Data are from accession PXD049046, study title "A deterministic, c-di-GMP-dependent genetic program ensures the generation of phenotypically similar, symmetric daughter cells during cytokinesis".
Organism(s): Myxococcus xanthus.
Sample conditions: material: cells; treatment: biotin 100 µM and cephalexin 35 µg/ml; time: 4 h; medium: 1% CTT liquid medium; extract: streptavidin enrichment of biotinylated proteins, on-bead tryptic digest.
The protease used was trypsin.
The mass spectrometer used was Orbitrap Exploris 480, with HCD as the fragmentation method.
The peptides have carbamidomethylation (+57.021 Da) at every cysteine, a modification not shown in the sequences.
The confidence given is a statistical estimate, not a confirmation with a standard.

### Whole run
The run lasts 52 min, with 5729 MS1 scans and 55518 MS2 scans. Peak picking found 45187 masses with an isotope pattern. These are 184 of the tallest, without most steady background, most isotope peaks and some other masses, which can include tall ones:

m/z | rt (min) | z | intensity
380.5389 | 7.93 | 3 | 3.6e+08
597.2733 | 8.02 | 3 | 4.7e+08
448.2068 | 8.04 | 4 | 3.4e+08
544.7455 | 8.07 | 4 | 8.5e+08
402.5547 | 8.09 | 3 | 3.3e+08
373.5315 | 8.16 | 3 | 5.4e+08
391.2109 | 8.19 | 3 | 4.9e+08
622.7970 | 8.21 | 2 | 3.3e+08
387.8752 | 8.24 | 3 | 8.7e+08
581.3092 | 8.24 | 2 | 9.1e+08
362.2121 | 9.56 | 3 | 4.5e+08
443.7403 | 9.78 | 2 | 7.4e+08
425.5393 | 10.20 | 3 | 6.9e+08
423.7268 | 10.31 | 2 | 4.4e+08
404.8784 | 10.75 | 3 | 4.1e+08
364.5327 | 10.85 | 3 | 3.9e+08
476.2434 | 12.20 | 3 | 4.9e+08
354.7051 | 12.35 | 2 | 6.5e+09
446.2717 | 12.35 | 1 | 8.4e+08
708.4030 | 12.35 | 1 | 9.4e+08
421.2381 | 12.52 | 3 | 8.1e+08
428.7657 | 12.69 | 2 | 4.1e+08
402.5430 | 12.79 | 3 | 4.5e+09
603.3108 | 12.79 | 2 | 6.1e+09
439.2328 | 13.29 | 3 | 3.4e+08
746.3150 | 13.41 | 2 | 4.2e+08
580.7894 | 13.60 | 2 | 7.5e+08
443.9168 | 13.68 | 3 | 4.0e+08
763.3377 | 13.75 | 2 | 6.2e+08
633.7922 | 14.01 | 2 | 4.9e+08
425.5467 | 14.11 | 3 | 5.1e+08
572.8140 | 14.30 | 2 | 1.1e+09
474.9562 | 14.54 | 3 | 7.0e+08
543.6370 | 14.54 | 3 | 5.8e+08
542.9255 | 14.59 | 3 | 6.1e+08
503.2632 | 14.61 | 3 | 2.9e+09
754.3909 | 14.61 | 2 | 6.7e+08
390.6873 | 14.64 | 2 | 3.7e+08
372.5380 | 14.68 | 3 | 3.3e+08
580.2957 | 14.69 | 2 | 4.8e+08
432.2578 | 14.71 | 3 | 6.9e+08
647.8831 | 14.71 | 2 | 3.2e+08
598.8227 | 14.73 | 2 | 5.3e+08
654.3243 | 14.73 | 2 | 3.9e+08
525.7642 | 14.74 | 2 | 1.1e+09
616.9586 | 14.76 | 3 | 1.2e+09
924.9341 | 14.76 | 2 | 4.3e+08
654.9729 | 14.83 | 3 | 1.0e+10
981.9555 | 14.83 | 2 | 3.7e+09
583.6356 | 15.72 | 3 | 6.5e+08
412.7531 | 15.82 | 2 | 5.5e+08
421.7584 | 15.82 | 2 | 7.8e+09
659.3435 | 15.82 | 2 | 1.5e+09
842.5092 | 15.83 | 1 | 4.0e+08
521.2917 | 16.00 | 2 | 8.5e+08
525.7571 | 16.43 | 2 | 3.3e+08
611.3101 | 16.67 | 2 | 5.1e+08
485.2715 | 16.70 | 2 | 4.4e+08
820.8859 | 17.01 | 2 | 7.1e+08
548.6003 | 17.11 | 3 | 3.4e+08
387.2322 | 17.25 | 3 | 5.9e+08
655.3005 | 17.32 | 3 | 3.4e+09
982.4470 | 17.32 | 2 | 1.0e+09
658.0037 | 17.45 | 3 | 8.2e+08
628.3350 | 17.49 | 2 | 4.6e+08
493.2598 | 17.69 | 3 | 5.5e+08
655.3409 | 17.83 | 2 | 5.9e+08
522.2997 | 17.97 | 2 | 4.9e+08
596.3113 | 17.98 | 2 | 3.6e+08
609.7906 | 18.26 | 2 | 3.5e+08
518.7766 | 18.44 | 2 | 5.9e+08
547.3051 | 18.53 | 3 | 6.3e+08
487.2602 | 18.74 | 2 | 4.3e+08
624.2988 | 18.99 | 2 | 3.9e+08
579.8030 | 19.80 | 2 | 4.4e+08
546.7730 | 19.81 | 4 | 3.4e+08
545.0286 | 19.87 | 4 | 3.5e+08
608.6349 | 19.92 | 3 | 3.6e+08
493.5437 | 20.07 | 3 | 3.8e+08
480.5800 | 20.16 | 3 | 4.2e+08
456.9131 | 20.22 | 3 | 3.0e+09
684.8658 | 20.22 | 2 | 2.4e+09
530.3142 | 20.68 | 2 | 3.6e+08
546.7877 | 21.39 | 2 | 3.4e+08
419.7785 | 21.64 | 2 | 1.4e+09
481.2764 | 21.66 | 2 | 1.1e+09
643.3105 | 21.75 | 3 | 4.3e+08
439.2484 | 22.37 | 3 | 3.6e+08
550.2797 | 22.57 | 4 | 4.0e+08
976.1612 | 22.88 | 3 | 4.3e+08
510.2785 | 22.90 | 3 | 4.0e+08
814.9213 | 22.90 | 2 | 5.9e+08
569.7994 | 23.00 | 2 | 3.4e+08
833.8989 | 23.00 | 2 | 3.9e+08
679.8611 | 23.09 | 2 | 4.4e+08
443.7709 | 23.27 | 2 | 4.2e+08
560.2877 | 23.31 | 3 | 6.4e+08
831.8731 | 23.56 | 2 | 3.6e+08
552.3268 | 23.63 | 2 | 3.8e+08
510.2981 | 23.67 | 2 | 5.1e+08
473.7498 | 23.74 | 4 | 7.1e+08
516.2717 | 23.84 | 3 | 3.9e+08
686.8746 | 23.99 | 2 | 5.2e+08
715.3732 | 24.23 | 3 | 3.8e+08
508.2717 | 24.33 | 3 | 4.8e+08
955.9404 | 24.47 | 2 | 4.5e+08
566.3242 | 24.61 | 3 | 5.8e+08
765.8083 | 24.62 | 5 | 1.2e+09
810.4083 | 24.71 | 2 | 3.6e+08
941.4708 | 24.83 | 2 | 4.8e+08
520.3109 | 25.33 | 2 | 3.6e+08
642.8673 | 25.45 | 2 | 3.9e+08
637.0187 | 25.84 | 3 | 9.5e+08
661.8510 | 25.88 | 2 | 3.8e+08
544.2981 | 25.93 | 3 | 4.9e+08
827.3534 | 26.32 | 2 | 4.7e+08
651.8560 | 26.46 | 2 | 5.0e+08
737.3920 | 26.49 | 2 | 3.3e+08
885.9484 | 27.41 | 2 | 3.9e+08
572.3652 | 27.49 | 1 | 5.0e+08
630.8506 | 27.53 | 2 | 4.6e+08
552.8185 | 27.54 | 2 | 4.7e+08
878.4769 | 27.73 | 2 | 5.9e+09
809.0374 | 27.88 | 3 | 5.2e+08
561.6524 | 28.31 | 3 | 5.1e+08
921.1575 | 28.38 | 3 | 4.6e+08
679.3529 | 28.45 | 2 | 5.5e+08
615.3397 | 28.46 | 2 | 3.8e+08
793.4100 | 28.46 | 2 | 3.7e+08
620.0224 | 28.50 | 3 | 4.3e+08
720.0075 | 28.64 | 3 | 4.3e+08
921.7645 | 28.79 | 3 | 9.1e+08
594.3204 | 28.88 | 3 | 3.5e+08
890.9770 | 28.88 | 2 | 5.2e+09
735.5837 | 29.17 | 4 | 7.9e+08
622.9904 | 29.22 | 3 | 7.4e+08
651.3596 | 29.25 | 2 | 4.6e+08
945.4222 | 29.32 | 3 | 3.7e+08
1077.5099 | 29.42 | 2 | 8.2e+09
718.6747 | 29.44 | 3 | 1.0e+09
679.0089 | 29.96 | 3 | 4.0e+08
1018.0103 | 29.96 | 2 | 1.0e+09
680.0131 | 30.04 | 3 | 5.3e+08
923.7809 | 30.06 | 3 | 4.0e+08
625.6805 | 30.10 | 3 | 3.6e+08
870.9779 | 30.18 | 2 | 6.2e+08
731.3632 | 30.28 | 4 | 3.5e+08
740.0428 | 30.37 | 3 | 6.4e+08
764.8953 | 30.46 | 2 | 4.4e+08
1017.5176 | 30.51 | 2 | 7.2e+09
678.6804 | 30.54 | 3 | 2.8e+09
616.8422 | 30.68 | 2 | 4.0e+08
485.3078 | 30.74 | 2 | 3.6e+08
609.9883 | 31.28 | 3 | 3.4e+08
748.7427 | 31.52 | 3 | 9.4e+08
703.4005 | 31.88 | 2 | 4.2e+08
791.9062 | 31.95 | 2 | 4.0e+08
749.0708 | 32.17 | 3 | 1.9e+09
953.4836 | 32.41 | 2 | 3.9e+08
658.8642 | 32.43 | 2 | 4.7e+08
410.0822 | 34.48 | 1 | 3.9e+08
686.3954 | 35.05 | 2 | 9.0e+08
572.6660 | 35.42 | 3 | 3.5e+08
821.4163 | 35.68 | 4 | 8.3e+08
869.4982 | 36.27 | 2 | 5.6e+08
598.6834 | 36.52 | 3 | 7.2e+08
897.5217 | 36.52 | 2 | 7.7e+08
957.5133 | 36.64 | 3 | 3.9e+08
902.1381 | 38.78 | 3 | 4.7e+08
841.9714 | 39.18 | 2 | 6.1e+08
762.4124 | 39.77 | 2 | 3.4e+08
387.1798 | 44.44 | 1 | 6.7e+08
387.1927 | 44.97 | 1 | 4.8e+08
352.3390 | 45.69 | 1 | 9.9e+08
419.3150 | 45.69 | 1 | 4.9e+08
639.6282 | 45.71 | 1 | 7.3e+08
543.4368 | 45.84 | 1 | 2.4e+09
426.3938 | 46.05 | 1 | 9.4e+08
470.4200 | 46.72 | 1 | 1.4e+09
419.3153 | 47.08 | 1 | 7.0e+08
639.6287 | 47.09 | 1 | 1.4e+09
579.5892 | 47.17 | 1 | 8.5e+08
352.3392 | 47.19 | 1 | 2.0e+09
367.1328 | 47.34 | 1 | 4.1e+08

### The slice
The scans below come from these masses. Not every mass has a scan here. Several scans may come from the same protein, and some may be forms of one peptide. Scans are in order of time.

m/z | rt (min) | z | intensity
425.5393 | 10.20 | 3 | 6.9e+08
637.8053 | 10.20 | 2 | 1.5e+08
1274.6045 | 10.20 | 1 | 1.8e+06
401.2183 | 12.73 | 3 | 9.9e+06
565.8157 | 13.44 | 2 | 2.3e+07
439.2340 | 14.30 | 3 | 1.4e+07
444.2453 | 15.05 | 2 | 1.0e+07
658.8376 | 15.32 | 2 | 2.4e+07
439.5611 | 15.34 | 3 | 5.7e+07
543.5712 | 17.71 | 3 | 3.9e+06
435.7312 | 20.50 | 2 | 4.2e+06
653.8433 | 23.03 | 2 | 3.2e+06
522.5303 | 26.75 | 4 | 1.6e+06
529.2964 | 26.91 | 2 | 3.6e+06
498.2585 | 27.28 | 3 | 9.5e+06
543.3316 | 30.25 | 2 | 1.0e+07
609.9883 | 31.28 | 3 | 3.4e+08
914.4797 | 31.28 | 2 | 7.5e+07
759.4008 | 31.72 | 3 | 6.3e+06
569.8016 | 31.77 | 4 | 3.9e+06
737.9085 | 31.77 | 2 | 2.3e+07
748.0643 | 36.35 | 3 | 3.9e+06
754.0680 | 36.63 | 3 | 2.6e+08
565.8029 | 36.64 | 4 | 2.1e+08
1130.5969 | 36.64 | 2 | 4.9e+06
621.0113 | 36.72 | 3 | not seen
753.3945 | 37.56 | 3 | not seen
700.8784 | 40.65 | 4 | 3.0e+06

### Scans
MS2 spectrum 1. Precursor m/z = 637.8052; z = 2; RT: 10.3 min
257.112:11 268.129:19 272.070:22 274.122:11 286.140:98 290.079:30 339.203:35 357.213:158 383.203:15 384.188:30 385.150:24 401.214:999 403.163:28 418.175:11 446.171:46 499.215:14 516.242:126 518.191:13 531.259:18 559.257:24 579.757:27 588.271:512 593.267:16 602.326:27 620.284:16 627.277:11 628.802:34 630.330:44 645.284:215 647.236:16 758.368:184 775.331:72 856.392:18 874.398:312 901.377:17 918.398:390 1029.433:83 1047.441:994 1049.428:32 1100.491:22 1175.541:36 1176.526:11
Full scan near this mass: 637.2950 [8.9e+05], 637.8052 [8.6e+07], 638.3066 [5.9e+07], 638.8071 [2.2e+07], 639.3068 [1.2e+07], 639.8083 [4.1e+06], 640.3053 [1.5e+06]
Matched peaks: 272.070 -> int(EC-H2O), 274.122 -> int(CI), 290.079 -> int(EC), 339.203 -> b(3)-H2O, 357.213 -> b(3), 383.203 -> y(3)-H2O, 384.188 -> y(3)-NH3, 401.214 -> y(3), 403.163 -> int(ECI), 418.175 -> int(KEC), 499.215 -> y(4)-NH3, 516.242 -> y(4), 518.191 -> int(CIED), 531.259 -> int(KECI), 579.757 -> y(9)-NH3^2+, 588.271 -> y(9)^2+, 627.277 -> y(5)-H2O, 628.802 -> parent-H2O^2+, 630.330 -> b(5), 645.284 -> y(5), 758.368 -> y(6), 856.392 -> b(7)-H2O, 874.398 -> b(7), 901.377 -> y(7)-NH3, 918.398 -> y(7), 1029.433 -> y(8)-H2O, 1047.441 -> y(8), 1100.491 -> b(9), 1175.541 -> y(9)
Assignment: VKECIEDPER
Reliability: 99%

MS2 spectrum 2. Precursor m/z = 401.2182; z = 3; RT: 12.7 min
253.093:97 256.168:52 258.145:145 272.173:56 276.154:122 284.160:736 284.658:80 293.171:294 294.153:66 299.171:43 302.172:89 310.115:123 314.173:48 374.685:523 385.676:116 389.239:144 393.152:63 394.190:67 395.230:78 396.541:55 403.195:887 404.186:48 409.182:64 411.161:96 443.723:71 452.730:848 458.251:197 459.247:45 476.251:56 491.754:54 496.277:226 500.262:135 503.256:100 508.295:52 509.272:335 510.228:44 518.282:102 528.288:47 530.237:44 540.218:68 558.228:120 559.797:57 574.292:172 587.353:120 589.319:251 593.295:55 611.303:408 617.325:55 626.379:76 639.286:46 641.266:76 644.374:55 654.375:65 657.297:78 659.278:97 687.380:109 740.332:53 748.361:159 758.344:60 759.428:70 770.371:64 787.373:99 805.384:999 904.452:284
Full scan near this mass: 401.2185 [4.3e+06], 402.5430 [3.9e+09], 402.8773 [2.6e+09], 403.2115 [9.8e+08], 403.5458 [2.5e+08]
Matched peaks: 258.145 -> y(2)-H2O, 276.154 -> y(2), 389.239 -> y(3), 508.295 -> y(9)^2+, 518.282 -> y(4), 589.319 -> y(5), 759.428 -> y(7)
Assignment: ADKQGLAELEK
Reliability: 90%

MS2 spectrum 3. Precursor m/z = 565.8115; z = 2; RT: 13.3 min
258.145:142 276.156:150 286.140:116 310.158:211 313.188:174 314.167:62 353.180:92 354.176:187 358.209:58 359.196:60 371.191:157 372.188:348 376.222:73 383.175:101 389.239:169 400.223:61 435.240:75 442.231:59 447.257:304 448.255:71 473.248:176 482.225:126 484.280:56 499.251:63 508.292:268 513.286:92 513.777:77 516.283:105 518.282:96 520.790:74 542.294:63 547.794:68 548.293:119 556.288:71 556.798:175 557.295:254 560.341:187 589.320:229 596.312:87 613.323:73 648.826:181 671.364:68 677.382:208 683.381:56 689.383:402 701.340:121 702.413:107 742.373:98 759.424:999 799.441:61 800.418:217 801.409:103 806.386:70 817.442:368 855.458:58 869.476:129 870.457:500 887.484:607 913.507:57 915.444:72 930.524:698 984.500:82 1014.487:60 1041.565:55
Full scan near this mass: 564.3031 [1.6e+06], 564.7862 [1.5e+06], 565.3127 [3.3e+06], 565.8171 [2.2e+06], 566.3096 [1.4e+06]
Against scan 2, the neutral mass is about 71.02 Da lighter. Shared peaks include that scan's y(2), y(3), y(4), y(5), y(7) and y(9)^2+.
Matched peaks: 258.145 -> y(2)-H2O, 276.156 -> y(2), 354.176 -> b(3)-H2O, 371.191 -> int(GLAE), 372.188 -> b(3), 389.239 -> y(3), 435.240 -> y(8)-H2O^2+, 508.292 -> y(9)^2+, 518.282 -> y(4), 542.294 -> b(5), 556.798 -> parent-H2O^2+, 557.295 -> parent-NH3^2+, 589.320 -> y(5), 742.373 -> b(7), 759.424 -> y(7), 855.458 -> b(8), 869.476 -> y(8)-H2O, 870.457 -> y(8)-NH3, 887.484 -> y(8), 984.500 -> b(9)
Assignment: DKQGLAELEK
Reliability: 90%

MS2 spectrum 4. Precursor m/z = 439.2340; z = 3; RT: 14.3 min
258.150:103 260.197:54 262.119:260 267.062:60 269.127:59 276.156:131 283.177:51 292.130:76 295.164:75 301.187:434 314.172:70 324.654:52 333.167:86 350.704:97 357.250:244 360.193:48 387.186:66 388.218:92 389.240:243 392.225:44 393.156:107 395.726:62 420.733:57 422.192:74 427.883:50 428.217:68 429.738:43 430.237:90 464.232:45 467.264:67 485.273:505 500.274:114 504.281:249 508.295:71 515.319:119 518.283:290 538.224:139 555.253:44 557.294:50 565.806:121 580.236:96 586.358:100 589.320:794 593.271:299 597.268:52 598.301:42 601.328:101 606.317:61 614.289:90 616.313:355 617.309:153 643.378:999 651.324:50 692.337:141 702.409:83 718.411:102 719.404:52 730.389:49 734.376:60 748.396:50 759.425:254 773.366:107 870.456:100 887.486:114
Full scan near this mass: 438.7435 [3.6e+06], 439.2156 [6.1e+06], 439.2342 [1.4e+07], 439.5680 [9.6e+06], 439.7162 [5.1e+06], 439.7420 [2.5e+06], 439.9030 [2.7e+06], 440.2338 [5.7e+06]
Compared with scan 2, the neutral mass is about 114.05 Da heavier. Shared peaks include scan 2's y(2), y(3), y(4), y(5), y(7) and y(9)^2+.
Matched peaks: 276.156 -> y(2), 295.164 -> y(5)^2+, 314.172 -> int(LAE), 389.240 -> y(3), 464.232 -> b(9)^2+, 500.274 -> y(4)-H2O, 508.295 -> y(9)^2+, 518.283 -> y(4), 557.294 -> y(10)-NH3^2+, 565.806 -> y(10)^2+, 589.320 -> y(5), 597.268 -> b(6)-NH3, 601.328 -> y(11)^2+, 614.289 -> b(6), 702.409 -> y(6), 759.425 -> y(7), 870.456 -> y(8)-NH3, 887.486 -> y(8)
Assignment: NADKQGLAELEK
Reliability: 99%
Probably co-isolated: NFMPSPGK, charge 2, m/z 439.21; its peaks: 262.119 -> b(2), 301.187 -> y(3), 388.218 -> y(4), 485.273 -> y(5), 616.313 -> y(6)

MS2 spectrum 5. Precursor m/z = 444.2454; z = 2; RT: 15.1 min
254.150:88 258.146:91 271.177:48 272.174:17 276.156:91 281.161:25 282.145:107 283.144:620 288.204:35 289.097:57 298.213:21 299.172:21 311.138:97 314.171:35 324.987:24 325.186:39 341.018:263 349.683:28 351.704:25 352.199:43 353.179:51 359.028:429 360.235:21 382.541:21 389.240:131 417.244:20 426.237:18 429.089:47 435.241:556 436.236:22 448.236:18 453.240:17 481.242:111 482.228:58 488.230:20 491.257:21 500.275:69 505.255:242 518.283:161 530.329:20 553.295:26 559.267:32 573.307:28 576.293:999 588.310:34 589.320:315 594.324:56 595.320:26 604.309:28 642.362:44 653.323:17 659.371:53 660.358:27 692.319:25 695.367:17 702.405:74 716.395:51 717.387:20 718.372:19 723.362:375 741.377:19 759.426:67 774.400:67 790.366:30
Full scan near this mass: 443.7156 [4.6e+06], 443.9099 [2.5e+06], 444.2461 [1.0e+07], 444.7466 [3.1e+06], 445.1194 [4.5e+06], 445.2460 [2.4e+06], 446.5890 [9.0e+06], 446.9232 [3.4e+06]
Relative to scan 3, the neutral mass is about 243.13 Da lighter. The peaks in common include scan 3's y(2), y(3), y(4), y(5) and y(7). Moved by the same mass: that scan's b(9) to 741.377 (b(7) here).
Matched peaks: 258.146 -> y(2)-H2O, 271.177 -> a(3), 276.156 -> y(2), 281.161 -> b(3)-H2O, 282.145 -> b(3)-NH3, 299.172 -> b(3), 314.171 -> int(LAE), 351.704 -> y(6)^2+, 352.199 -> b(4)-H2O, 353.179 -> b(4)-NH3, 389.240 -> y(3), 435.241 -> parent-H2O^2+, 481.242 -> b(5)-H2O, 482.228 -> b(5)-NH3, 500.275 -> y(4)-H2O, 518.283 -> y(4), 589.320 -> y(5), 594.324 -> b(6)-H2O, 702.405 -> y(6), 723.362 -> b(7)-H2O, 741.377 -> b(7), 759.426 -> y(7)
Assignment: QGLAELEK
Reliability: 99%

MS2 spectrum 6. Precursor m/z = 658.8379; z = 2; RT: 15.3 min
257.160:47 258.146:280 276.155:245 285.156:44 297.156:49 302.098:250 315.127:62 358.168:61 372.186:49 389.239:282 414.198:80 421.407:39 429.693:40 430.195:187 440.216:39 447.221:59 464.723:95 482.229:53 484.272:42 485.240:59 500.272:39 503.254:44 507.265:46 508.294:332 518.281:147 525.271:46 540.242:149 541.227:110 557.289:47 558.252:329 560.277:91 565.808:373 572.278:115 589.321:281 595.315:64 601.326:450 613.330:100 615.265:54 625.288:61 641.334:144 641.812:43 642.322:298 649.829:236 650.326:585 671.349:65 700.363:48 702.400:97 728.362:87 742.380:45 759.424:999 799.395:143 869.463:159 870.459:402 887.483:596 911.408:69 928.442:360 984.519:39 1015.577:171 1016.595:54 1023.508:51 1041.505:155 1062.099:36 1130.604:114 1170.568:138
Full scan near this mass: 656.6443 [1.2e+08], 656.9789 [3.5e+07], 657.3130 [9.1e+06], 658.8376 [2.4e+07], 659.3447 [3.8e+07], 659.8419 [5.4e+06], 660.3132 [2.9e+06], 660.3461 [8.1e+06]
Against scan 4, this peptide measures about 0.98 Da heavier. The peaks in common include that scan's y(4), y(5), y(6), y(7), y(8), y(9)^2+, y(10)^2+ and y(11)^2+. Moved by the same mass, divided by the ion's charge: that scan's b(6) to 615.265, b(9)^2+ to 464.723.
Matched peaks: 257.160 -> int(KQ), 258.146 -> y(2)-H2O, 276.155 -> y(2), 302.098 -> b(3), 372.186 -> int(DKQ), 389.239 -> y(3), 430.195 -> b(4), 464.723 -> b(9)^2+, 500.272 -> y(4)-H2O, 508.294 -> y(9)^2+, 518.281 -> y(4), 540.242 -> b(5)-H2O, 541.227 -> b(5)-NH3, 557.289 -> y(10)-NH3^2+, 558.252 -> b(5), 565.808 -> y(10)^2+, 589.321 -> y(5), 601.326 -> y(11)^2+, 615.265 -> b(6), 649.829 -> parent-H2O^2+, 650.326 -> parent-NH3^2+, 700.363 -> a(7), 702.400 -> y(6), 728.362 -> b(7), 759.424 -> y(7), 799.395 -> b(8), 869.463 -> y(8)-H2O, 870.459 -> y(8)-NH3, 887.483 -> y(8), 911.408 -> b(9)-NH3, 928.442 -> b(9), 1015.577 -> y(9), 1023.508 -> b(10)-H2O, 1041.505 -> b(10), 1130.604 -> y(10), 1170.568 -> b(11)
Assignment: N[Deamidated]ADKQGLAELEK
Reliability: 99%

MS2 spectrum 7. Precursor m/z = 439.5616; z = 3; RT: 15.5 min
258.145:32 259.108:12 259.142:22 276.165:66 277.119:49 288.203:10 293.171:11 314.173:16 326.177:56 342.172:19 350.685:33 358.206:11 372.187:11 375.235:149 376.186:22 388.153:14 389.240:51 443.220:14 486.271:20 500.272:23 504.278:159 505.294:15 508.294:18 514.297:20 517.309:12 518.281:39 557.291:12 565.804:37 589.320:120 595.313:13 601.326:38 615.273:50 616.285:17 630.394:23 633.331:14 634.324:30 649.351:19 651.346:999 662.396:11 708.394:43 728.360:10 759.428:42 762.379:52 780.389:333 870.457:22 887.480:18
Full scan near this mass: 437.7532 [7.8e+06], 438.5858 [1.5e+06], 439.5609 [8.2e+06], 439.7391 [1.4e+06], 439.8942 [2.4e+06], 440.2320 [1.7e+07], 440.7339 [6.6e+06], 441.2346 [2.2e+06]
The same neutral mass as scan 6, in a different charge state and at about the same time. Recurring here: scan 6's y(3), y(4), y(5), y(7), y(8), y(9)^2+, y(10)^2+ and y(11)^2+.
Matched peaks: 258.145 -> y(2)-H2O, 389.240 -> y(3), 500.272 -> y(4)-H2O, 508.294 -> y(9)^2+, 518.281 -> y(4), 557.291 -> y(10)-NH3^2+, 565.804 -> y(10)^2+, 589.320 -> y(5), 601.326 -> y(11)^2+, 615.273 -> b(6), 728.360 -> b(7), 759.428 -> y(7), 870.457 -> y(8)-NH3, 887.480 -> y(8)
Assignment: N[Deamidated]ADKQGLAELEK
Reliability: 99%

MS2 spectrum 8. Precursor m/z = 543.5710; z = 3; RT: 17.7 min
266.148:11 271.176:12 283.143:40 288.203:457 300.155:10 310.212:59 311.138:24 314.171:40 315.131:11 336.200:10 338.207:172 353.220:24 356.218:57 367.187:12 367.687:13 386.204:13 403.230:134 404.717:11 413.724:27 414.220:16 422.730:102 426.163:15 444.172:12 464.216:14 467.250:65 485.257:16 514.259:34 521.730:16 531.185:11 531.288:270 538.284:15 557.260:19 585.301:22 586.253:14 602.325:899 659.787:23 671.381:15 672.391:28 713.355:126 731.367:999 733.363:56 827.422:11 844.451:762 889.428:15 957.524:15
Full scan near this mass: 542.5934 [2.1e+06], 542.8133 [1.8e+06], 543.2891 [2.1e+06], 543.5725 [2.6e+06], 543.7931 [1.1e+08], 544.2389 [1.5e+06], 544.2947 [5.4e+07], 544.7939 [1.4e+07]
Matched peaks: 283.143 -> a(2), 311.138 -> b(2), 464.216 -> y(8)^2+, 521.730 -> y(9)^2+, 586.253 -> y(10)^2+, 659.787 -> y(11)^2+
Assignment: FYFEDGDHQDTVR
Reliability: 90%
Probably co-isolated: ELLEAQDIR, charge 2, m/z 543.79; its peaks: 288.203 -> y(2), 356.218 -> b(3), 403.230 -> y(3), 485.257 -> b(4), 531.288 -> y(4), 602.325 -> y(5), 731.367 -> y(6), 844.451 -> y(7)

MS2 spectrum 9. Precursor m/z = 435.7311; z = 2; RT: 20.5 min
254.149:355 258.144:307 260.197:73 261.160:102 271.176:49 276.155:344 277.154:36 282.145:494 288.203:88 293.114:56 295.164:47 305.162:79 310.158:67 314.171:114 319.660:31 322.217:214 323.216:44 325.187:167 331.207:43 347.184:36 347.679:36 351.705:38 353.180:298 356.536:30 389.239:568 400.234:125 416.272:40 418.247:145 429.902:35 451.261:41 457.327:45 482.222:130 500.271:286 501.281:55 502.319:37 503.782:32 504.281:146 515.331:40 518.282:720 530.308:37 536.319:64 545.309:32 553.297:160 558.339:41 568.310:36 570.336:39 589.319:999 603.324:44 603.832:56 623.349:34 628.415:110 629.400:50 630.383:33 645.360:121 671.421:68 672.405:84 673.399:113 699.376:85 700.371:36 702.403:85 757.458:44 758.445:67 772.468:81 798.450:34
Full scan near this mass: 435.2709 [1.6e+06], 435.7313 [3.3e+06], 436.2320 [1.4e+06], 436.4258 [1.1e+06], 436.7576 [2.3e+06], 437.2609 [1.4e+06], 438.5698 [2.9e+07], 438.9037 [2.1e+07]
Against scan 5, this peptide measures about 17.03 Da lighter. Shared peaks include scan 5's y(2), y(3), y(4), y(5), y(6) and y(6)^2+. Shifted by that mass: scan 5's b(3) to 282.145.
Matched peaks: 254.149 -> a(3), 258.144 -> y(2)-H2O, 276.155 -> y(2), 282.145 -> b(3), 295.164 -> y(5)^2+, 314.171 -> int(LAE), 325.187 -> a(4), 351.705 -> y(6)^2+, 353.180 -> b(4), 389.239 -> y(3), 482.222 -> b(5), 500.271 -> y(4)-H2O, 518.282 -> y(4), 589.319 -> y(5), 702.403 -> y(6)
Assignment: [Gln->pyro-Glu]-QGLAELEK
Reliability: 99%
Probably co-isolated: VTLNLGVR, charge 2, m/z 436.27; its peaks: 331.207 -> y(3), 558.339 -> y(5), 671.421 -> y(6), 772.468 -> y(7)

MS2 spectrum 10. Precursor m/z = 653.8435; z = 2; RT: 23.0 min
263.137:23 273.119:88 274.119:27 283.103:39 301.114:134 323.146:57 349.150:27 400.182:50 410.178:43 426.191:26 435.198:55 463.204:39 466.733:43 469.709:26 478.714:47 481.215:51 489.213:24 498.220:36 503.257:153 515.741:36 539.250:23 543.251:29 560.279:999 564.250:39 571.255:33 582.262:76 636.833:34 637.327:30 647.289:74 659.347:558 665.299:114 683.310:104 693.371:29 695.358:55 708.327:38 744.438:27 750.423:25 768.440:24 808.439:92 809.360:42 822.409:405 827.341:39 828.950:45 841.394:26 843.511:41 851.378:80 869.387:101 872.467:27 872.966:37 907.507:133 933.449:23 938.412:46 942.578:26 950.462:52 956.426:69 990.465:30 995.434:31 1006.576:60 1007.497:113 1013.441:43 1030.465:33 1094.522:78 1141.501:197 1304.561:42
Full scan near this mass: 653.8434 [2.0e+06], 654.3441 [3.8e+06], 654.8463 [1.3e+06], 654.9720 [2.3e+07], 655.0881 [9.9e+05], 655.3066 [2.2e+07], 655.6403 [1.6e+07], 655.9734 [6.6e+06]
Matched peaks: 273.119 -> a(3), 283.103 -> b(3)-H2O, 301.114 -> b(3), 400.182 -> b(4), 539.250 -> y(4), 695.358 -> y(5), 744.438 -> y(6)-CH4SO, 750.423 -> b(7)-H2O, 768.440 -> b(7), 808.439 -> y(6), 843.511 -> y(7)-CH4SO, 907.507 -> y(7), 942.578 -> y(8)-CH4SO, 1006.576 -> y(8)
Assignment: DGQVVIRPIM[Oxidation]Y
Reliability: 80%
Lower-ranked matches: something unlisted, 20%

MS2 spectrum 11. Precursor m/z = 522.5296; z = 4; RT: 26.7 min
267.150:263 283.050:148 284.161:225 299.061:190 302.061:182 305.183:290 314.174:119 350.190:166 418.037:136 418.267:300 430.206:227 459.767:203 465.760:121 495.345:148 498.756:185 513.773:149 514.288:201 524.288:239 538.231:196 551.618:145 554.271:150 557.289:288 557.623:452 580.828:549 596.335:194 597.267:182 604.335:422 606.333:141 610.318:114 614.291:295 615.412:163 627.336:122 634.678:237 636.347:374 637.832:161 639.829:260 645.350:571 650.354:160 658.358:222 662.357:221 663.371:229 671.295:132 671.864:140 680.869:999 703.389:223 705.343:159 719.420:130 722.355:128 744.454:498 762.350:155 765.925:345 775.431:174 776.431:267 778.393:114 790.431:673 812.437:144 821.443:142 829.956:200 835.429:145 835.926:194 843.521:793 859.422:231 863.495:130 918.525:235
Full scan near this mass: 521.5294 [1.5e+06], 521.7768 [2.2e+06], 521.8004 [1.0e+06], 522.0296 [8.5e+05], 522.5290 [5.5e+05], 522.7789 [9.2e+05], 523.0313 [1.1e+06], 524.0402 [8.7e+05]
Matched peaks: 305.183 -> y(3), 314.174 -> int(LAE), 418.267 -> y(4), 459.767 -> y(9)^2+, 524.288 -> y(10)^2+, 557.289 -> b(16)^3+, 557.623 -> b(16)^3+ isotope, 580.828 -> y(11)^2+, 596.335 -> y(17)^3+, 597.267 -> b(6)-NH3, 604.335 -> y(6), 614.291 -> b(6), 634.678 -> y(18)^3+, 636.347 -> y(12)-H2O^2+, 645.350 -> y(12)^2+, 658.358 -> y(19)^3+, 671.864 -> y(13)-H2O^2+, 680.869 -> y(13)^2+, 765.925 -> y(15)^2+, 790.431 -> y(8), 821.443 -> y(16)-NH3^2+, 829.956 -> y(16)^2+, 835.429 -> b(16)^2+, 835.926 -> b(16)^2+ isotope, 918.525 -> y(9)
Assignment: NADKQGLAELEKSVGELGTK
Reliability: 99%

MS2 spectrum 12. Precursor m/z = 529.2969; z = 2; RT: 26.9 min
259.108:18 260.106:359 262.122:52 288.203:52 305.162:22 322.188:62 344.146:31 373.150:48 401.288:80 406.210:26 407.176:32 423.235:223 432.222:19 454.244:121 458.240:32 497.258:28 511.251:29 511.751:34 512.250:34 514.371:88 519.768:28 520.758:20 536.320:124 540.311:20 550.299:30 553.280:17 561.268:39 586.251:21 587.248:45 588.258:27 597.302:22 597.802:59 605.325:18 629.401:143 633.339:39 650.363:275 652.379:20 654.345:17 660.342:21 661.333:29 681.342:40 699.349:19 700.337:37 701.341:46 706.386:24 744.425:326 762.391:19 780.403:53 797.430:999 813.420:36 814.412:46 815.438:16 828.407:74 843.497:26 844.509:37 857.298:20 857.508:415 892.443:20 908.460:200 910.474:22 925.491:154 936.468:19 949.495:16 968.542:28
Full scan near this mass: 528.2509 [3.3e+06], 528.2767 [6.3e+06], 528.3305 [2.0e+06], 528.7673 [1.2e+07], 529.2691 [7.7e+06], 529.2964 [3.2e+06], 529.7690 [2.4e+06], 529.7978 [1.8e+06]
Matched peaks: 288.203 -> y(2), 344.146 -> int(LDD), 401.288 -> y(3), 514.371 -> y(4), 629.401 -> y(5), 744.425 -> y(6), 857.508 -> y(7), 968.542 -> y(8)-H2O
Assignment: AELDDILLR
Reliability: 99%
Probably co-isolated: MQFNITFR, charge 2, m/z 528.77; its peaks: 260.106 -> b(2), 322.188 -> y(2), 407.176 -> b(3), 423.235 -> y(3), 536.320 -> y(4), 650.363 -> y(5), 797.430 -> y(6), 925.491 -> y(7)

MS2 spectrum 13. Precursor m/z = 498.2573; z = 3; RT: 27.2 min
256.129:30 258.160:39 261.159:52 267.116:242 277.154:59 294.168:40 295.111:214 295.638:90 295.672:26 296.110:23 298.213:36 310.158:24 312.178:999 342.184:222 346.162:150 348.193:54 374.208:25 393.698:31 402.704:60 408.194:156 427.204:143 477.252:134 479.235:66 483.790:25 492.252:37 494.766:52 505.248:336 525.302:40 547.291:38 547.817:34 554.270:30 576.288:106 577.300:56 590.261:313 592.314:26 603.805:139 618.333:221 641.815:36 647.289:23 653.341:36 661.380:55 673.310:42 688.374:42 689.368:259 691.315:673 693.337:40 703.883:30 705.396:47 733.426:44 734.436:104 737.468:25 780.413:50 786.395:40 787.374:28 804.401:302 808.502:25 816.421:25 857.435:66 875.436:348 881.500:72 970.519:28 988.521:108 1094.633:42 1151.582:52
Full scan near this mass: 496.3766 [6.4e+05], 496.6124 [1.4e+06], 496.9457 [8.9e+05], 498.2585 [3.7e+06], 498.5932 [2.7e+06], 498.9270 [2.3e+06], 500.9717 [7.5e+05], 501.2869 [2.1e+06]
Matched peaks: 267.116 -> int(MY-CO), 277.154 -> int(YI), 294.168 -> y(2)-H2O, 295.111 -> int(MY), 295.638 -> y(4)^2+, 298.213 -> int(IAL), 312.178 -> y(2), 342.184 -> b(3), 346.162 -> y(5)^2+, 348.193 -> int(YIA), 393.698 -> y(6)-H2O^2+, 402.704 -> y(6)^2+, 408.194 -> int(IMY), 427.204 -> y(3), 477.252 -> a(4), 479.235 -> int(MYIA), 492.252 -> parent-H2O^3+, 494.766 -> y(8)^2+, 505.248 -> b(4), 618.333 -> b(5), 641.815 -> y(10)^2+, 673.310 -> y(5)-H2O, 689.368 -> b(6), 691.315 -> y(5), 786.395 -> y(6)-H2O, 787.374 -> y(6)-NH3, 804.401 -> y(6), 875.436 -> y(7), 970.519 -> y(8)-H2O, 988.521 -> y(8), 1151.582 -> y(9)
Assignment: PIMYIALTYDHR
Reliability: 99%

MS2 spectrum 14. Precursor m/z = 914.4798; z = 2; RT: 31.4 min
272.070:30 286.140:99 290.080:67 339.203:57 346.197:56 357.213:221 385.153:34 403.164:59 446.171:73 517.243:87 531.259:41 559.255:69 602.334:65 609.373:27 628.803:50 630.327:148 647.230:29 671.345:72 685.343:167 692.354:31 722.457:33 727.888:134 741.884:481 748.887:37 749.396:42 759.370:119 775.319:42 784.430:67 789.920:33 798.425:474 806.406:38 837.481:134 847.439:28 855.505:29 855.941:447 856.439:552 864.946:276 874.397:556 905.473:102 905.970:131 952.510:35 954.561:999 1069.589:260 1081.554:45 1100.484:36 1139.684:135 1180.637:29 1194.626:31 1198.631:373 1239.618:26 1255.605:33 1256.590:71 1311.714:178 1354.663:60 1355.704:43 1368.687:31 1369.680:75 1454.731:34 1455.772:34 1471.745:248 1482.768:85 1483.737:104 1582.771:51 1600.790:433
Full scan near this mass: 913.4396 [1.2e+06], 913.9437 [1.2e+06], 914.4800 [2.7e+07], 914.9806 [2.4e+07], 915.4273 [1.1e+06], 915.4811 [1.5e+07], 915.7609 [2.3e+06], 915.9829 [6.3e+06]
Relative to scan 1, the neutral mass is about 553.35 Da heavier. The peaks in common include that scan's b(3), b(5), b(7) and b(9). Shifted by that mass: that scan's y(3) to 954.561 (y(8) here), y(4) to 1069.589 (y(9) here), y(5) to 1198.631 (y(10) here), y(6) to 1311.714 (y(11) here), y(7) to 1471.745 (y(12) here).
Matched peaks: 272.070 -> int(EC-H2O), 290.080 -> int(EC), 339.203 -> b(3)-H2O, 346.197 -> y(3), 357.213 -> b(3), 385.153 -> int(ECI-H2O), 403.164 -> int(ECI), 517.243 -> b(4), 531.259 -> int(KECI), 602.334 -> a(5), 609.373 -> int(PERLL), 628.803 -> b(10)^2+, 630.327 -> b(5), 685.343 -> b(11)^2+, 722.457 -> int(PERLLL), 741.884 -> b(12)^2+, 759.370 -> b(6), 789.920 -> b(13)-NH3^2+, 798.425 -> b(13)^2+, 855.941 -> b(14)^2+, 856.439 -> y(14)-NH3^2+, 864.946 -> y(14)^2+, 874.397 -> b(7), 905.473 -> parent-H2O^2+, 905.970 -> parent-NH3^2+, 954.561 -> y(8), 1069.589 -> y(9), 1100.484 -> b(9), 1198.631 -> y(10), 1256.590 -> b(10), 1311.714 -> y(11), 1369.680 -> b(11), 1454.731 -> y(12)-NH3, 1471.745 -> y(12), 1482.768 -> b(12), 1582.771 -> y(13)-H2O, 1600.790 -> y(13)
Assignment: VKECIEDPERLLLDV
Reliability: 99%

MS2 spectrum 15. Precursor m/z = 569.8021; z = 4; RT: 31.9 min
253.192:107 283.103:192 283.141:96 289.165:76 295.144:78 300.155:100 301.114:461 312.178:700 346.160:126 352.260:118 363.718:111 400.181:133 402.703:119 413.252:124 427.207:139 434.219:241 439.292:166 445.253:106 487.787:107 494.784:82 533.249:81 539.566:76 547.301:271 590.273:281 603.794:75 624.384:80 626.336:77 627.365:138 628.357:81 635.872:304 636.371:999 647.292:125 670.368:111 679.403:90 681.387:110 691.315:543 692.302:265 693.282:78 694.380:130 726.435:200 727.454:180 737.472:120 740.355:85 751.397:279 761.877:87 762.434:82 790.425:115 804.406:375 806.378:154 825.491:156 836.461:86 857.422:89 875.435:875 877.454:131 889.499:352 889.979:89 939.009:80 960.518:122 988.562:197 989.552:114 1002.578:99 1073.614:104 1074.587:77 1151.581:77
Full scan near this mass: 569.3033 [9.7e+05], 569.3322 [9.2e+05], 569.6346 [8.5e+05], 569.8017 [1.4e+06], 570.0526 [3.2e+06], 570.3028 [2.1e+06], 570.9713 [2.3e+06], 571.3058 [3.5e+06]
Relative to scan 13, the neutral mass is about 783.43 Da heavier. The peaks in common include that scan's y(2), y(3), y(5), y(5)^2+, y(6), y(6)^2+, y(7) and y(9).
Matched peaks: 283.103 -> b(3)-H2O, 301.114 -> b(3), 312.178 -> y(2), 346.160 -> y(5)^2+, 400.181 -> b(4), 402.703 -> y(6)^2+, 427.207 -> y(3), 590.273 -> y(4), 626.336 -> y(15)^3+, 691.315 -> y(5), 751.397 -> b(7)-NH3, 804.406 -> y(6), 857.422 -> y(7)-H2O, 875.435 -> y(7), 939.009 -> y(15)^2+, 1151.581 -> y(9)
Assignment: DGQVVIRPIM[Oxidation]YIALTYDHR
Reliability: 99%

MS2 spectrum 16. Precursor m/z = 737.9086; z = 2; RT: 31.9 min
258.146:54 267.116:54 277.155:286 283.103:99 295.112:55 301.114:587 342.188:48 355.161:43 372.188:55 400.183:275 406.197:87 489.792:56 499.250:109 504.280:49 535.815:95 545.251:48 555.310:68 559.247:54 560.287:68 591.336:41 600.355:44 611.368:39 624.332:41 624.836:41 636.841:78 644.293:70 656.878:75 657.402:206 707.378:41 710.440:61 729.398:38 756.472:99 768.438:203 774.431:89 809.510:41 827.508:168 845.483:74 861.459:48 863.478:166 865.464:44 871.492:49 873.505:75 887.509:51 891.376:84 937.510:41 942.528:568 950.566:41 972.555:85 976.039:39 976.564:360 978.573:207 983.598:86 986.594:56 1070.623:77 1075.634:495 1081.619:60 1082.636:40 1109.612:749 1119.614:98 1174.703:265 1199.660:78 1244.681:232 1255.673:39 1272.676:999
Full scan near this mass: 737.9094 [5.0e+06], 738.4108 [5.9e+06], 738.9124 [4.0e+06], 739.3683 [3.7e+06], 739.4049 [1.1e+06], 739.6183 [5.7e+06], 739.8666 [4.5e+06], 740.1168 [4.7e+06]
Matched peaks: 267.116 -> int(MY-CO), 277.155 -> int(YI), 283.103 -> b(3)-H2O, 295.112 -> int(MY), 301.114 -> b(3), 372.188 -> a(4), 400.183 -> b(4), 489.792 -> b(9)^2+, 499.250 -> b(5), 555.310 -> b(10)^2+, 636.841 -> b(11)^2+, 707.378 -> y(6), 729.398 -> parent-NH3^2+, 768.438 -> b(7), 863.478 -> y(7), 976.564 -> y(8), 978.573 -> b(9), 1075.634 -> y(9), 1081.619 -> a(10), 1109.612 -> b(10), 1174.703 -> y(10), 1244.681 -> a(11), 1272.676 -> b(11)
Assignment: DGQVVIRPIMYIA
Reliability: 99%

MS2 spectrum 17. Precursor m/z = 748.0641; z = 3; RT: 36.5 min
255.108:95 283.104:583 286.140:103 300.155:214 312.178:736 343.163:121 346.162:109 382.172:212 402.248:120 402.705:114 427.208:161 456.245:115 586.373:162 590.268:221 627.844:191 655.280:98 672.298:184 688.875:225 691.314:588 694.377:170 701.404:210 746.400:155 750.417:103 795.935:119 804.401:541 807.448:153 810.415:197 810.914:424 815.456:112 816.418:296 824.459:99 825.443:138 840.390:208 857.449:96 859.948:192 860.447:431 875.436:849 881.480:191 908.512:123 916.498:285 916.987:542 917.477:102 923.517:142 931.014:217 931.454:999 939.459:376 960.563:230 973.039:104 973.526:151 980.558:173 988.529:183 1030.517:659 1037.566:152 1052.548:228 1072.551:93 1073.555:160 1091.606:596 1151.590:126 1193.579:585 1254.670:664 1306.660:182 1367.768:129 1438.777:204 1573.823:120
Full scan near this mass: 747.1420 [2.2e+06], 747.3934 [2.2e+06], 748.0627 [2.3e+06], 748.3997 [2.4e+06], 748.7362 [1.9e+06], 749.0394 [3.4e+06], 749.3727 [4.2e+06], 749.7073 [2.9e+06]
Compared with scan 15, this peptide measures about 34.01 Da lighter. Recurring here: scan 15's y(3), y(4), y(5), y(5)^2+, y(6), y(6)^2+, y(7) and y(9).
Matched peaks: 255.108 -> a(3), 283.104 -> b(3), 312.178 -> y(2), 346.162 -> y(5)^2+, 382.172 -> b(4), 402.705 -> y(6)^2+, 427.208 -> y(3), 590.268 -> y(4), 627.844 -> b(11)^2+, 691.314 -> y(5), 750.417 -> b(7), 804.401 -> y(6), 816.418 -> y(13)-NH3^2+, 875.436 -> y(7), 881.480 -> y(14)^2+, 908.512 -> b(16)^2+, 931.014 -> y(15)^2+, 960.563 -> b(9), 980.558 -> y(16)^2+, 988.529 -> y(8), 1091.606 -> b(10), 1151.590 -> y(9), 1254.670 -> b(11), 1367.768 -> b(12), 1438.777 -> b(13)
Assignment: D[Dehydrated]GQVVIRPIMYIALTYDHR
Reliability: 85%
Lower-ranked matches: something unlisted, 15%

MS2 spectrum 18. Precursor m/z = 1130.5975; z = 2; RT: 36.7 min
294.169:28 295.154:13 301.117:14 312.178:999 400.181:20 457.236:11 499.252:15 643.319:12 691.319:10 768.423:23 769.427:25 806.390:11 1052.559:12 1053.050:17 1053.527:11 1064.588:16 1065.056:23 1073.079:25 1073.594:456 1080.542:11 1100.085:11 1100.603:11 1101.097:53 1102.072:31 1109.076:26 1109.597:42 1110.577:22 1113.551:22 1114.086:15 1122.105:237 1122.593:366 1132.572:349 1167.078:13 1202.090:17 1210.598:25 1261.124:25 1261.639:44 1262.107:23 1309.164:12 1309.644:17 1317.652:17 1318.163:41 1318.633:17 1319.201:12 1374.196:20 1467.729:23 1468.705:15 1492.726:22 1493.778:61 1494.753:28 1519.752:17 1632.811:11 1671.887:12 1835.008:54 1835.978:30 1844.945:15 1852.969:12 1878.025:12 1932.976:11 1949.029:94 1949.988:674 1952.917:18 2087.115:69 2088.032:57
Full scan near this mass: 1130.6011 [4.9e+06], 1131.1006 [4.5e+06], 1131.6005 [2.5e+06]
Relative to scan 15, this peptide measures about 16.00 Da lighter. Shared peaks include scan 15's b(3), b(4), y(2) and y(5).
Matched peaks: 294.169 -> y(2)-H2O, 295.154 -> y(2)-NH3, 301.117 -> b(3), 312.178 -> y(2), 400.181 -> b(4), 499.252 -> b(5), 691.319 -> y(5), 768.423 -> b(7), 1064.588 -> y(18)-NH3^2+, 1073.079 -> y(18)^2+, 1109.597 -> b(10), 1122.105 -> parent-NH3^2+, 1949.029 -> b(17)
Assignment: DGQVVIRPIMYIALTYDHR
Reliability: 75%
Lower-ranked matches: DGQVVIRPIM[Oxidation]FIALTYDHR, 15%
The fragments do not clearly separate these candidates.

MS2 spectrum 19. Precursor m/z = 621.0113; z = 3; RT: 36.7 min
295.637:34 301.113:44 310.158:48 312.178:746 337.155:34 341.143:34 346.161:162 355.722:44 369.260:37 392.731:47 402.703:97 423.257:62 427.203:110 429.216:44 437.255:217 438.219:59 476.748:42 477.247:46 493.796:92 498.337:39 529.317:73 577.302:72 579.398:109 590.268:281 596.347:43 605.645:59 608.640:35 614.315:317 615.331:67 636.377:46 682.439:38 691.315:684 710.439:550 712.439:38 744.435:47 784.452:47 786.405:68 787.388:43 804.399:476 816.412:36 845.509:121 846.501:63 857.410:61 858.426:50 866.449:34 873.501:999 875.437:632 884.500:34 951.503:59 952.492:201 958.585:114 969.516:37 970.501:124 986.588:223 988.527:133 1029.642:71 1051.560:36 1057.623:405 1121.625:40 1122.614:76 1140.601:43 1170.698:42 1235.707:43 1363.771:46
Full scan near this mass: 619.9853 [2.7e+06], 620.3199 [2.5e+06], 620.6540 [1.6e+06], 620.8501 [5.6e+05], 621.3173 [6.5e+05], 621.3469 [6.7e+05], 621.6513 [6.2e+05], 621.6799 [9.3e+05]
Compared with scan 13, this peptide measures about 368.26 Da heavier. The peaks in common include scan 13's y(3), y(4)^2+, y(5), y(5)^2+, y(6), y(6)^2+, y(7) and y(8). Shifted by that mass: that scan's b(3) to 710.439 (b(6) here), b(4) to 873.501 (b(7) here), b(5) to 986.588 (b(8) here), b(6) to 1057.623 (b(9) here).
Matched peaks: 295.637 -> y(4)^2+, 312.178 -> y(2), 337.155 -> y(5)-H2O^2+, 346.161 -> y(5)^2+, 355.722 -> b(6)^2+, 369.260 -> b(3), 402.703 -> y(6)^2+, 427.203 -> y(3), 429.216 -> y(7)-H2O^2+, 437.255 -> b(7)^2+, 438.219 -> y(7)^2+, 493.796 -> b(8)^2+, 529.317 -> b(9)^2+, 579.398 -> b(5), 590.268 -> y(4), 615.331 -> parent-NH3^3+, 636.377 -> b(11)^2+, 682.439 -> a(6), 691.315 -> y(5), 710.439 -> b(6), 804.399 -> y(6), 845.509 -> a(7), 873.501 -> b(7), 875.437 -> y(7), 958.585 -> a(8), 970.501 -> y(8)-H2O, 986.588 -> b(8), 988.527 -> y(8), 1057.623 -> b(9), 1170.698 -> b(10)
Assignment: VIRPIMYIALTYDHR
Reliability: 99%

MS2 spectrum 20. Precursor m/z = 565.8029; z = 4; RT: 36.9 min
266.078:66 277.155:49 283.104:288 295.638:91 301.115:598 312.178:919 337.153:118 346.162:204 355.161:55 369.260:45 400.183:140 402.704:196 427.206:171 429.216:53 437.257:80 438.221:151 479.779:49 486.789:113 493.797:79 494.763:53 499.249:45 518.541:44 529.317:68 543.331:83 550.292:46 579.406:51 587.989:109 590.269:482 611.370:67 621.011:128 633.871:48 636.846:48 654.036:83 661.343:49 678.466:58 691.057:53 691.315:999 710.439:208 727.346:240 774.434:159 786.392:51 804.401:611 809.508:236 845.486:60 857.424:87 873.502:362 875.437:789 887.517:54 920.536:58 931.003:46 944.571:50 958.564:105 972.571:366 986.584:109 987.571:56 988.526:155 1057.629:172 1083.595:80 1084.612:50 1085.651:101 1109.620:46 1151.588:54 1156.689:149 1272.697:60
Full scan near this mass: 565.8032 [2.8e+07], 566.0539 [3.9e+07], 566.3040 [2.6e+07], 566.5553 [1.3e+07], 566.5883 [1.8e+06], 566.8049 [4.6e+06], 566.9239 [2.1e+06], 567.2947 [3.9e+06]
Against scan 15, this peptide measures about 16.00 Da lighter. Shared peaks include that scan's y(3), y(4), y(5), y(5)^2+, y(6), y(6)^2+, y(7) and y(9). Shifted by that mass, divided by the ion's charge: scan 15's y(15)^2+ to 931.003, y(15)^3+ to 621.011.
Matched peaks: 277.155 -> int(YI), 283.104 -> b(3)-H2O, 295.638 -> y(4)^2+, 301.115 -> b(3), 312.178 -> y(2), 337.153 -> y(5)-H2O^2+, 346.162 -> y(5)^2+, 369.260 -> int(VIR), 400.183 -> b(4), 402.704 -> y(6)^2+, 427.206 -> y(3), 429.216 -> y(7)-H2O^2+, 438.221 -> y(7)^2+, 494.763 -> y(8)^2+, 499.249 -> b(5), 550.292 -> y(13)^3+, 587.989 -> y(14)^3+, 590.269 -> y(4), 621.011 -> y(15)^3+, 636.846 -> b(11)^2+, 654.036 -> y(16)^3+, 691.315 -> y(5), 786.392 -> y(6)-H2O, 804.401 -> y(6), 857.424 -> y(7)-H2O, 875.437 -> y(7), 931.003 -> y(15)^2+, 988.526 -> y(8), 1109.620 -> b(10), 1151.588 -> y(9)
Assignment: DGQVVIRPIMYIALTYDHR
Reliability: 98%

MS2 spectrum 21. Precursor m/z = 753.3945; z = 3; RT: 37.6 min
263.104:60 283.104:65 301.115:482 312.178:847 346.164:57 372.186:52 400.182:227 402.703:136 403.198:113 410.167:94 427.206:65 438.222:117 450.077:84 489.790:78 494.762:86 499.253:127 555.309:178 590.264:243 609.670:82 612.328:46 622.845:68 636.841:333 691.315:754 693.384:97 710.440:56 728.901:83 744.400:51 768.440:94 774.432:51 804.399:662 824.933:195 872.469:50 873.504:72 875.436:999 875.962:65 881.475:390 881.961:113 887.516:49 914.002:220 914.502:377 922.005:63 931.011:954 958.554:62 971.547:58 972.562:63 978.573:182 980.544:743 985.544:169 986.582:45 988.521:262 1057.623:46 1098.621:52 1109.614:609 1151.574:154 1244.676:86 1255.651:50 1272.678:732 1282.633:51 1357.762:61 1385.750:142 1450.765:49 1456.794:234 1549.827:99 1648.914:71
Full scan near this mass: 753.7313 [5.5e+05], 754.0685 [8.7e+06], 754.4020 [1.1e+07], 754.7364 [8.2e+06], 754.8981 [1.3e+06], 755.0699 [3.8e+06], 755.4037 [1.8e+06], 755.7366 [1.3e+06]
Matched peaks: none
Assignment: not identified

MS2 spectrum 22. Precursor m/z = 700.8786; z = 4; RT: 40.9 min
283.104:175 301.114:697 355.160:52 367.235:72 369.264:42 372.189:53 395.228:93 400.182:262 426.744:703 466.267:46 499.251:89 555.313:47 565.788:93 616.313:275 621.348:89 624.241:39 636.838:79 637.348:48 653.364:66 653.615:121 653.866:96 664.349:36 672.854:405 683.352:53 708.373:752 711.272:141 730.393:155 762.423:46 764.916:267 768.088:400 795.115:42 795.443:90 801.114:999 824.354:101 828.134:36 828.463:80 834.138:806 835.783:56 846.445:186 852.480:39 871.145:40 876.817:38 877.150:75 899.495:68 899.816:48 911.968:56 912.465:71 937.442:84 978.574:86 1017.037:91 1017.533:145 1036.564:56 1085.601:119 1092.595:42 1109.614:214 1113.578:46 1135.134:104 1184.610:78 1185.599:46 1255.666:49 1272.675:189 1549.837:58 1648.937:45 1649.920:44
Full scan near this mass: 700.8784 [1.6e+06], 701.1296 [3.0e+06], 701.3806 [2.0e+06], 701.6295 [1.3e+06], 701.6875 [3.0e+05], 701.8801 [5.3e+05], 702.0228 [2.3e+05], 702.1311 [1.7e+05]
Against scan 20, the neutral mass is about 540.30 Da heavier. Shared peaks include scan 20's b(3), b(4), b(5), b(10) and b(11)^2+. Shifted by that mass, divided by the ion's charge: scan 20's y(2) to 852.480 (y(7) here), y(4)^2+ to 565.788 (y(9)^2+ here), y(5)^2+ to 616.313 (y(10)^2+ here), y(6)^2+ to 672.854 (y(11)^2+ here), y(7)^2+ to 708.373 (y(12)^2+ here).
Matched peaks: 283.104 -> b(3)-H2O, 301.114 -> b(3), 369.264 -> int(VIR), 372.189 -> a(4), 400.182 -> b(4), 426.744 -> y(7)^2+, 499.251 -> b(5), 555.313 -> b(10)^2+, 565.788 -> y(9)^2+, 616.313 -> y(10)^2+, 636.838 -> b(11)^2+, 672.854 -> y(11)^2+, 708.373 -> y(12)^2+, 730.393 -> y(18)^3+, 764.916 -> y(13)^2+, 768.088 -> y(19)^3+, 801.114 -> y(20)^3+, 834.138 -> y(21)^3+, 846.445 -> y(14)^2+, 852.480 -> y(7), 876.817 -> y(22)^3+, 877.150 -> y(22)^3+ isotope, 911.968 -> y(15)^2+, 912.465 -> y(15)^2+ isotope, 978.574 -> b(9), 1017.037 -> y(17)^2+, 1017.533 -> y(17)^2+ isotope, 1092.595 -> b(10)-NH3, 1109.614 -> b(10), 1272.675 -> b(11)
Assignment: DGQVVIRPIMYIALTYDHRLVDGR
Reliability: 99%

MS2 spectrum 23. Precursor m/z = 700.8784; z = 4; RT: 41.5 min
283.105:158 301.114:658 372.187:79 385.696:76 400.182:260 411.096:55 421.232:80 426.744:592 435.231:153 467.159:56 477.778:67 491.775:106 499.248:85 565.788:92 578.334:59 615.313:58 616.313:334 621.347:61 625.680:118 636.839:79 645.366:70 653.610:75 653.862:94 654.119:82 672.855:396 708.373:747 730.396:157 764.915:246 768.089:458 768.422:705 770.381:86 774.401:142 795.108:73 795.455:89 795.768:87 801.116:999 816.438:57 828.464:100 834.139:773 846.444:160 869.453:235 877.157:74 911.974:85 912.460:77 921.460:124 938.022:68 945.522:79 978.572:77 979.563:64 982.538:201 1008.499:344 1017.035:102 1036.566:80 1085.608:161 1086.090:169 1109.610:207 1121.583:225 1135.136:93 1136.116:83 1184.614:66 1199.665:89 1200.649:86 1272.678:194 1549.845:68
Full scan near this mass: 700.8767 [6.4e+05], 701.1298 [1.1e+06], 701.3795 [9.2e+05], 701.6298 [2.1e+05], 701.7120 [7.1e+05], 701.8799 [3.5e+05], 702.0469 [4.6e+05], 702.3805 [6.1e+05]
Same precursor as scan 22. Recurring here: that scan's y(13)^2+, y(14)^2+, y(15)^2+, y(17)^2+, y(18)^3+, y(19)^3+, y(20)^3+ and y(21)^3+.
Matched peaks: 283.105 -> b(3)-H2O, 301.114 -> b(3), 372.187 -> a(4), 400.182 -> b(4), 426.744 -> y(7)^2+, 499.248 -> b(5), 565.788 -> y(9)^2+, 616.313 -> y(10)^2+, 636.839 -> b(11)^2+, 672.855 -> y(11)^2+, 708.373 -> y(12)^2+, 730.396 -> y(18)^3+, 764.915 -> y(13)^2+, 768.089 -> y(19)^3+, 768.422 -> y(19)^3+ isotope, 801.116 -> y(20)^3+, 834.139 -> y(21)^3+, 846.444 -> y(14)^2+, 911.974 -> y(15)^2+, 978.572 -> b(9), 1017.035 -> y(17)^2+, 1086.090 -> y(18)-H2O^2+, 1109.610 -> b(10), 1121.583 -> b(19)^2+, 1272.678 -> b(11)
Assignment: DGQVVIRPIMYIALTYDHRLVDGR
Reliability: 99%

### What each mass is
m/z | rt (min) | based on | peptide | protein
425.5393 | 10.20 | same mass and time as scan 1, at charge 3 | VKECIEDPER | sucB
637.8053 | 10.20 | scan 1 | VKECIEDPER | sucB
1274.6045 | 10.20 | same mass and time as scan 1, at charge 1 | VKECIEDPER | sucB
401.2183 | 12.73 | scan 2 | ADKQGLAELEK | sucB
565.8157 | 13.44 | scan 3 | DKQGLAELEK | sucB
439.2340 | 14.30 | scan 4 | NADKQGLAELEK | sucB
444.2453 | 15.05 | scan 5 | QGLAELEK | sucB
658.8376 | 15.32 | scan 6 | N[Deamidated]ADKQGLAELEK | sucB
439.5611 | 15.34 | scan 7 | N[Deamidated]ADKQGLAELEK | sucB
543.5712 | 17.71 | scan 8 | FYFEDGDHQDTVR | Tryptophan halogenase (Q1DCT1)
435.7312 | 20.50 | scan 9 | [Gln->pyro-Glu]-QGLAELEK | sucB
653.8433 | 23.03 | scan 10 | DGQVVIRPIM[Oxidation]Y (uncertain) | sucB, if the peptide is right
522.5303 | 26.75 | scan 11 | NADKQGLAELEKSVGELGTK | sucB
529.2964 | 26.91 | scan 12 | AELDDILLR | Tryptophan halogenase (Q1DCT1)
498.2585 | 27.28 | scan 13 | PIMYIALTYDHR | sucB
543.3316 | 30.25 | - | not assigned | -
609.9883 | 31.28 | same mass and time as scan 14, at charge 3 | VKECIEDPERLLLDV | sucB
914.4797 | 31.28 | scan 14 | VKECIEDPERLLLDV | sucB
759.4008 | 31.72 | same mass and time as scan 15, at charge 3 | DGQVVIRPIM[Oxidation]YIALTYDHR | sucB
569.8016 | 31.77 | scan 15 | DGQVVIRPIM[Oxidation]YIALTYDHR | sucB
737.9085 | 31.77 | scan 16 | DGQVVIRPIMYIA | sucB
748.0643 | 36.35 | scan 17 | D[Dehydrated]GQVVIRPIMYIALTYDHR | sucB
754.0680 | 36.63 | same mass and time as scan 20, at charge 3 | DGQVVIRPIMYIALTYDHR | sucB
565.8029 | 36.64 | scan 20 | DGQVVIRPIMYIALTYDHR | sucB
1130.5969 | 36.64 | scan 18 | DGQVVIRPIMYIALTYDHR (uncertain) | sucB, if the peptide is right
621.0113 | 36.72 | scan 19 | VIRPIMYIALTYDHR | sucB
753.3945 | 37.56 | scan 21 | not assigned | -
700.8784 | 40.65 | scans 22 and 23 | DGQVVIRPIMYIALTYDHRLVDGR | sucB

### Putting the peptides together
- Scans 1, 2, 3, 4, 5, 6, 7, 9, 11, 13, 14, 15, 16, 17, 19, 20, 22 and 23: 12 peptides of Dihydrolipoyllysine-residue succinyltransferase component of 2-oxoglutarate dehydrogenase complex (sucB, Q1CZK2). These scans cover residues 279-298, 352-375 and 384-398 of its 398 residues. Scans 10 and 18 may belong here too.
- Scans 8 and 12: 2 peptides of Tryptophan halogenase (MXAN_1285, Q1DCT1). These scans cover residues 135-143 and 544-556 of its 604 residues.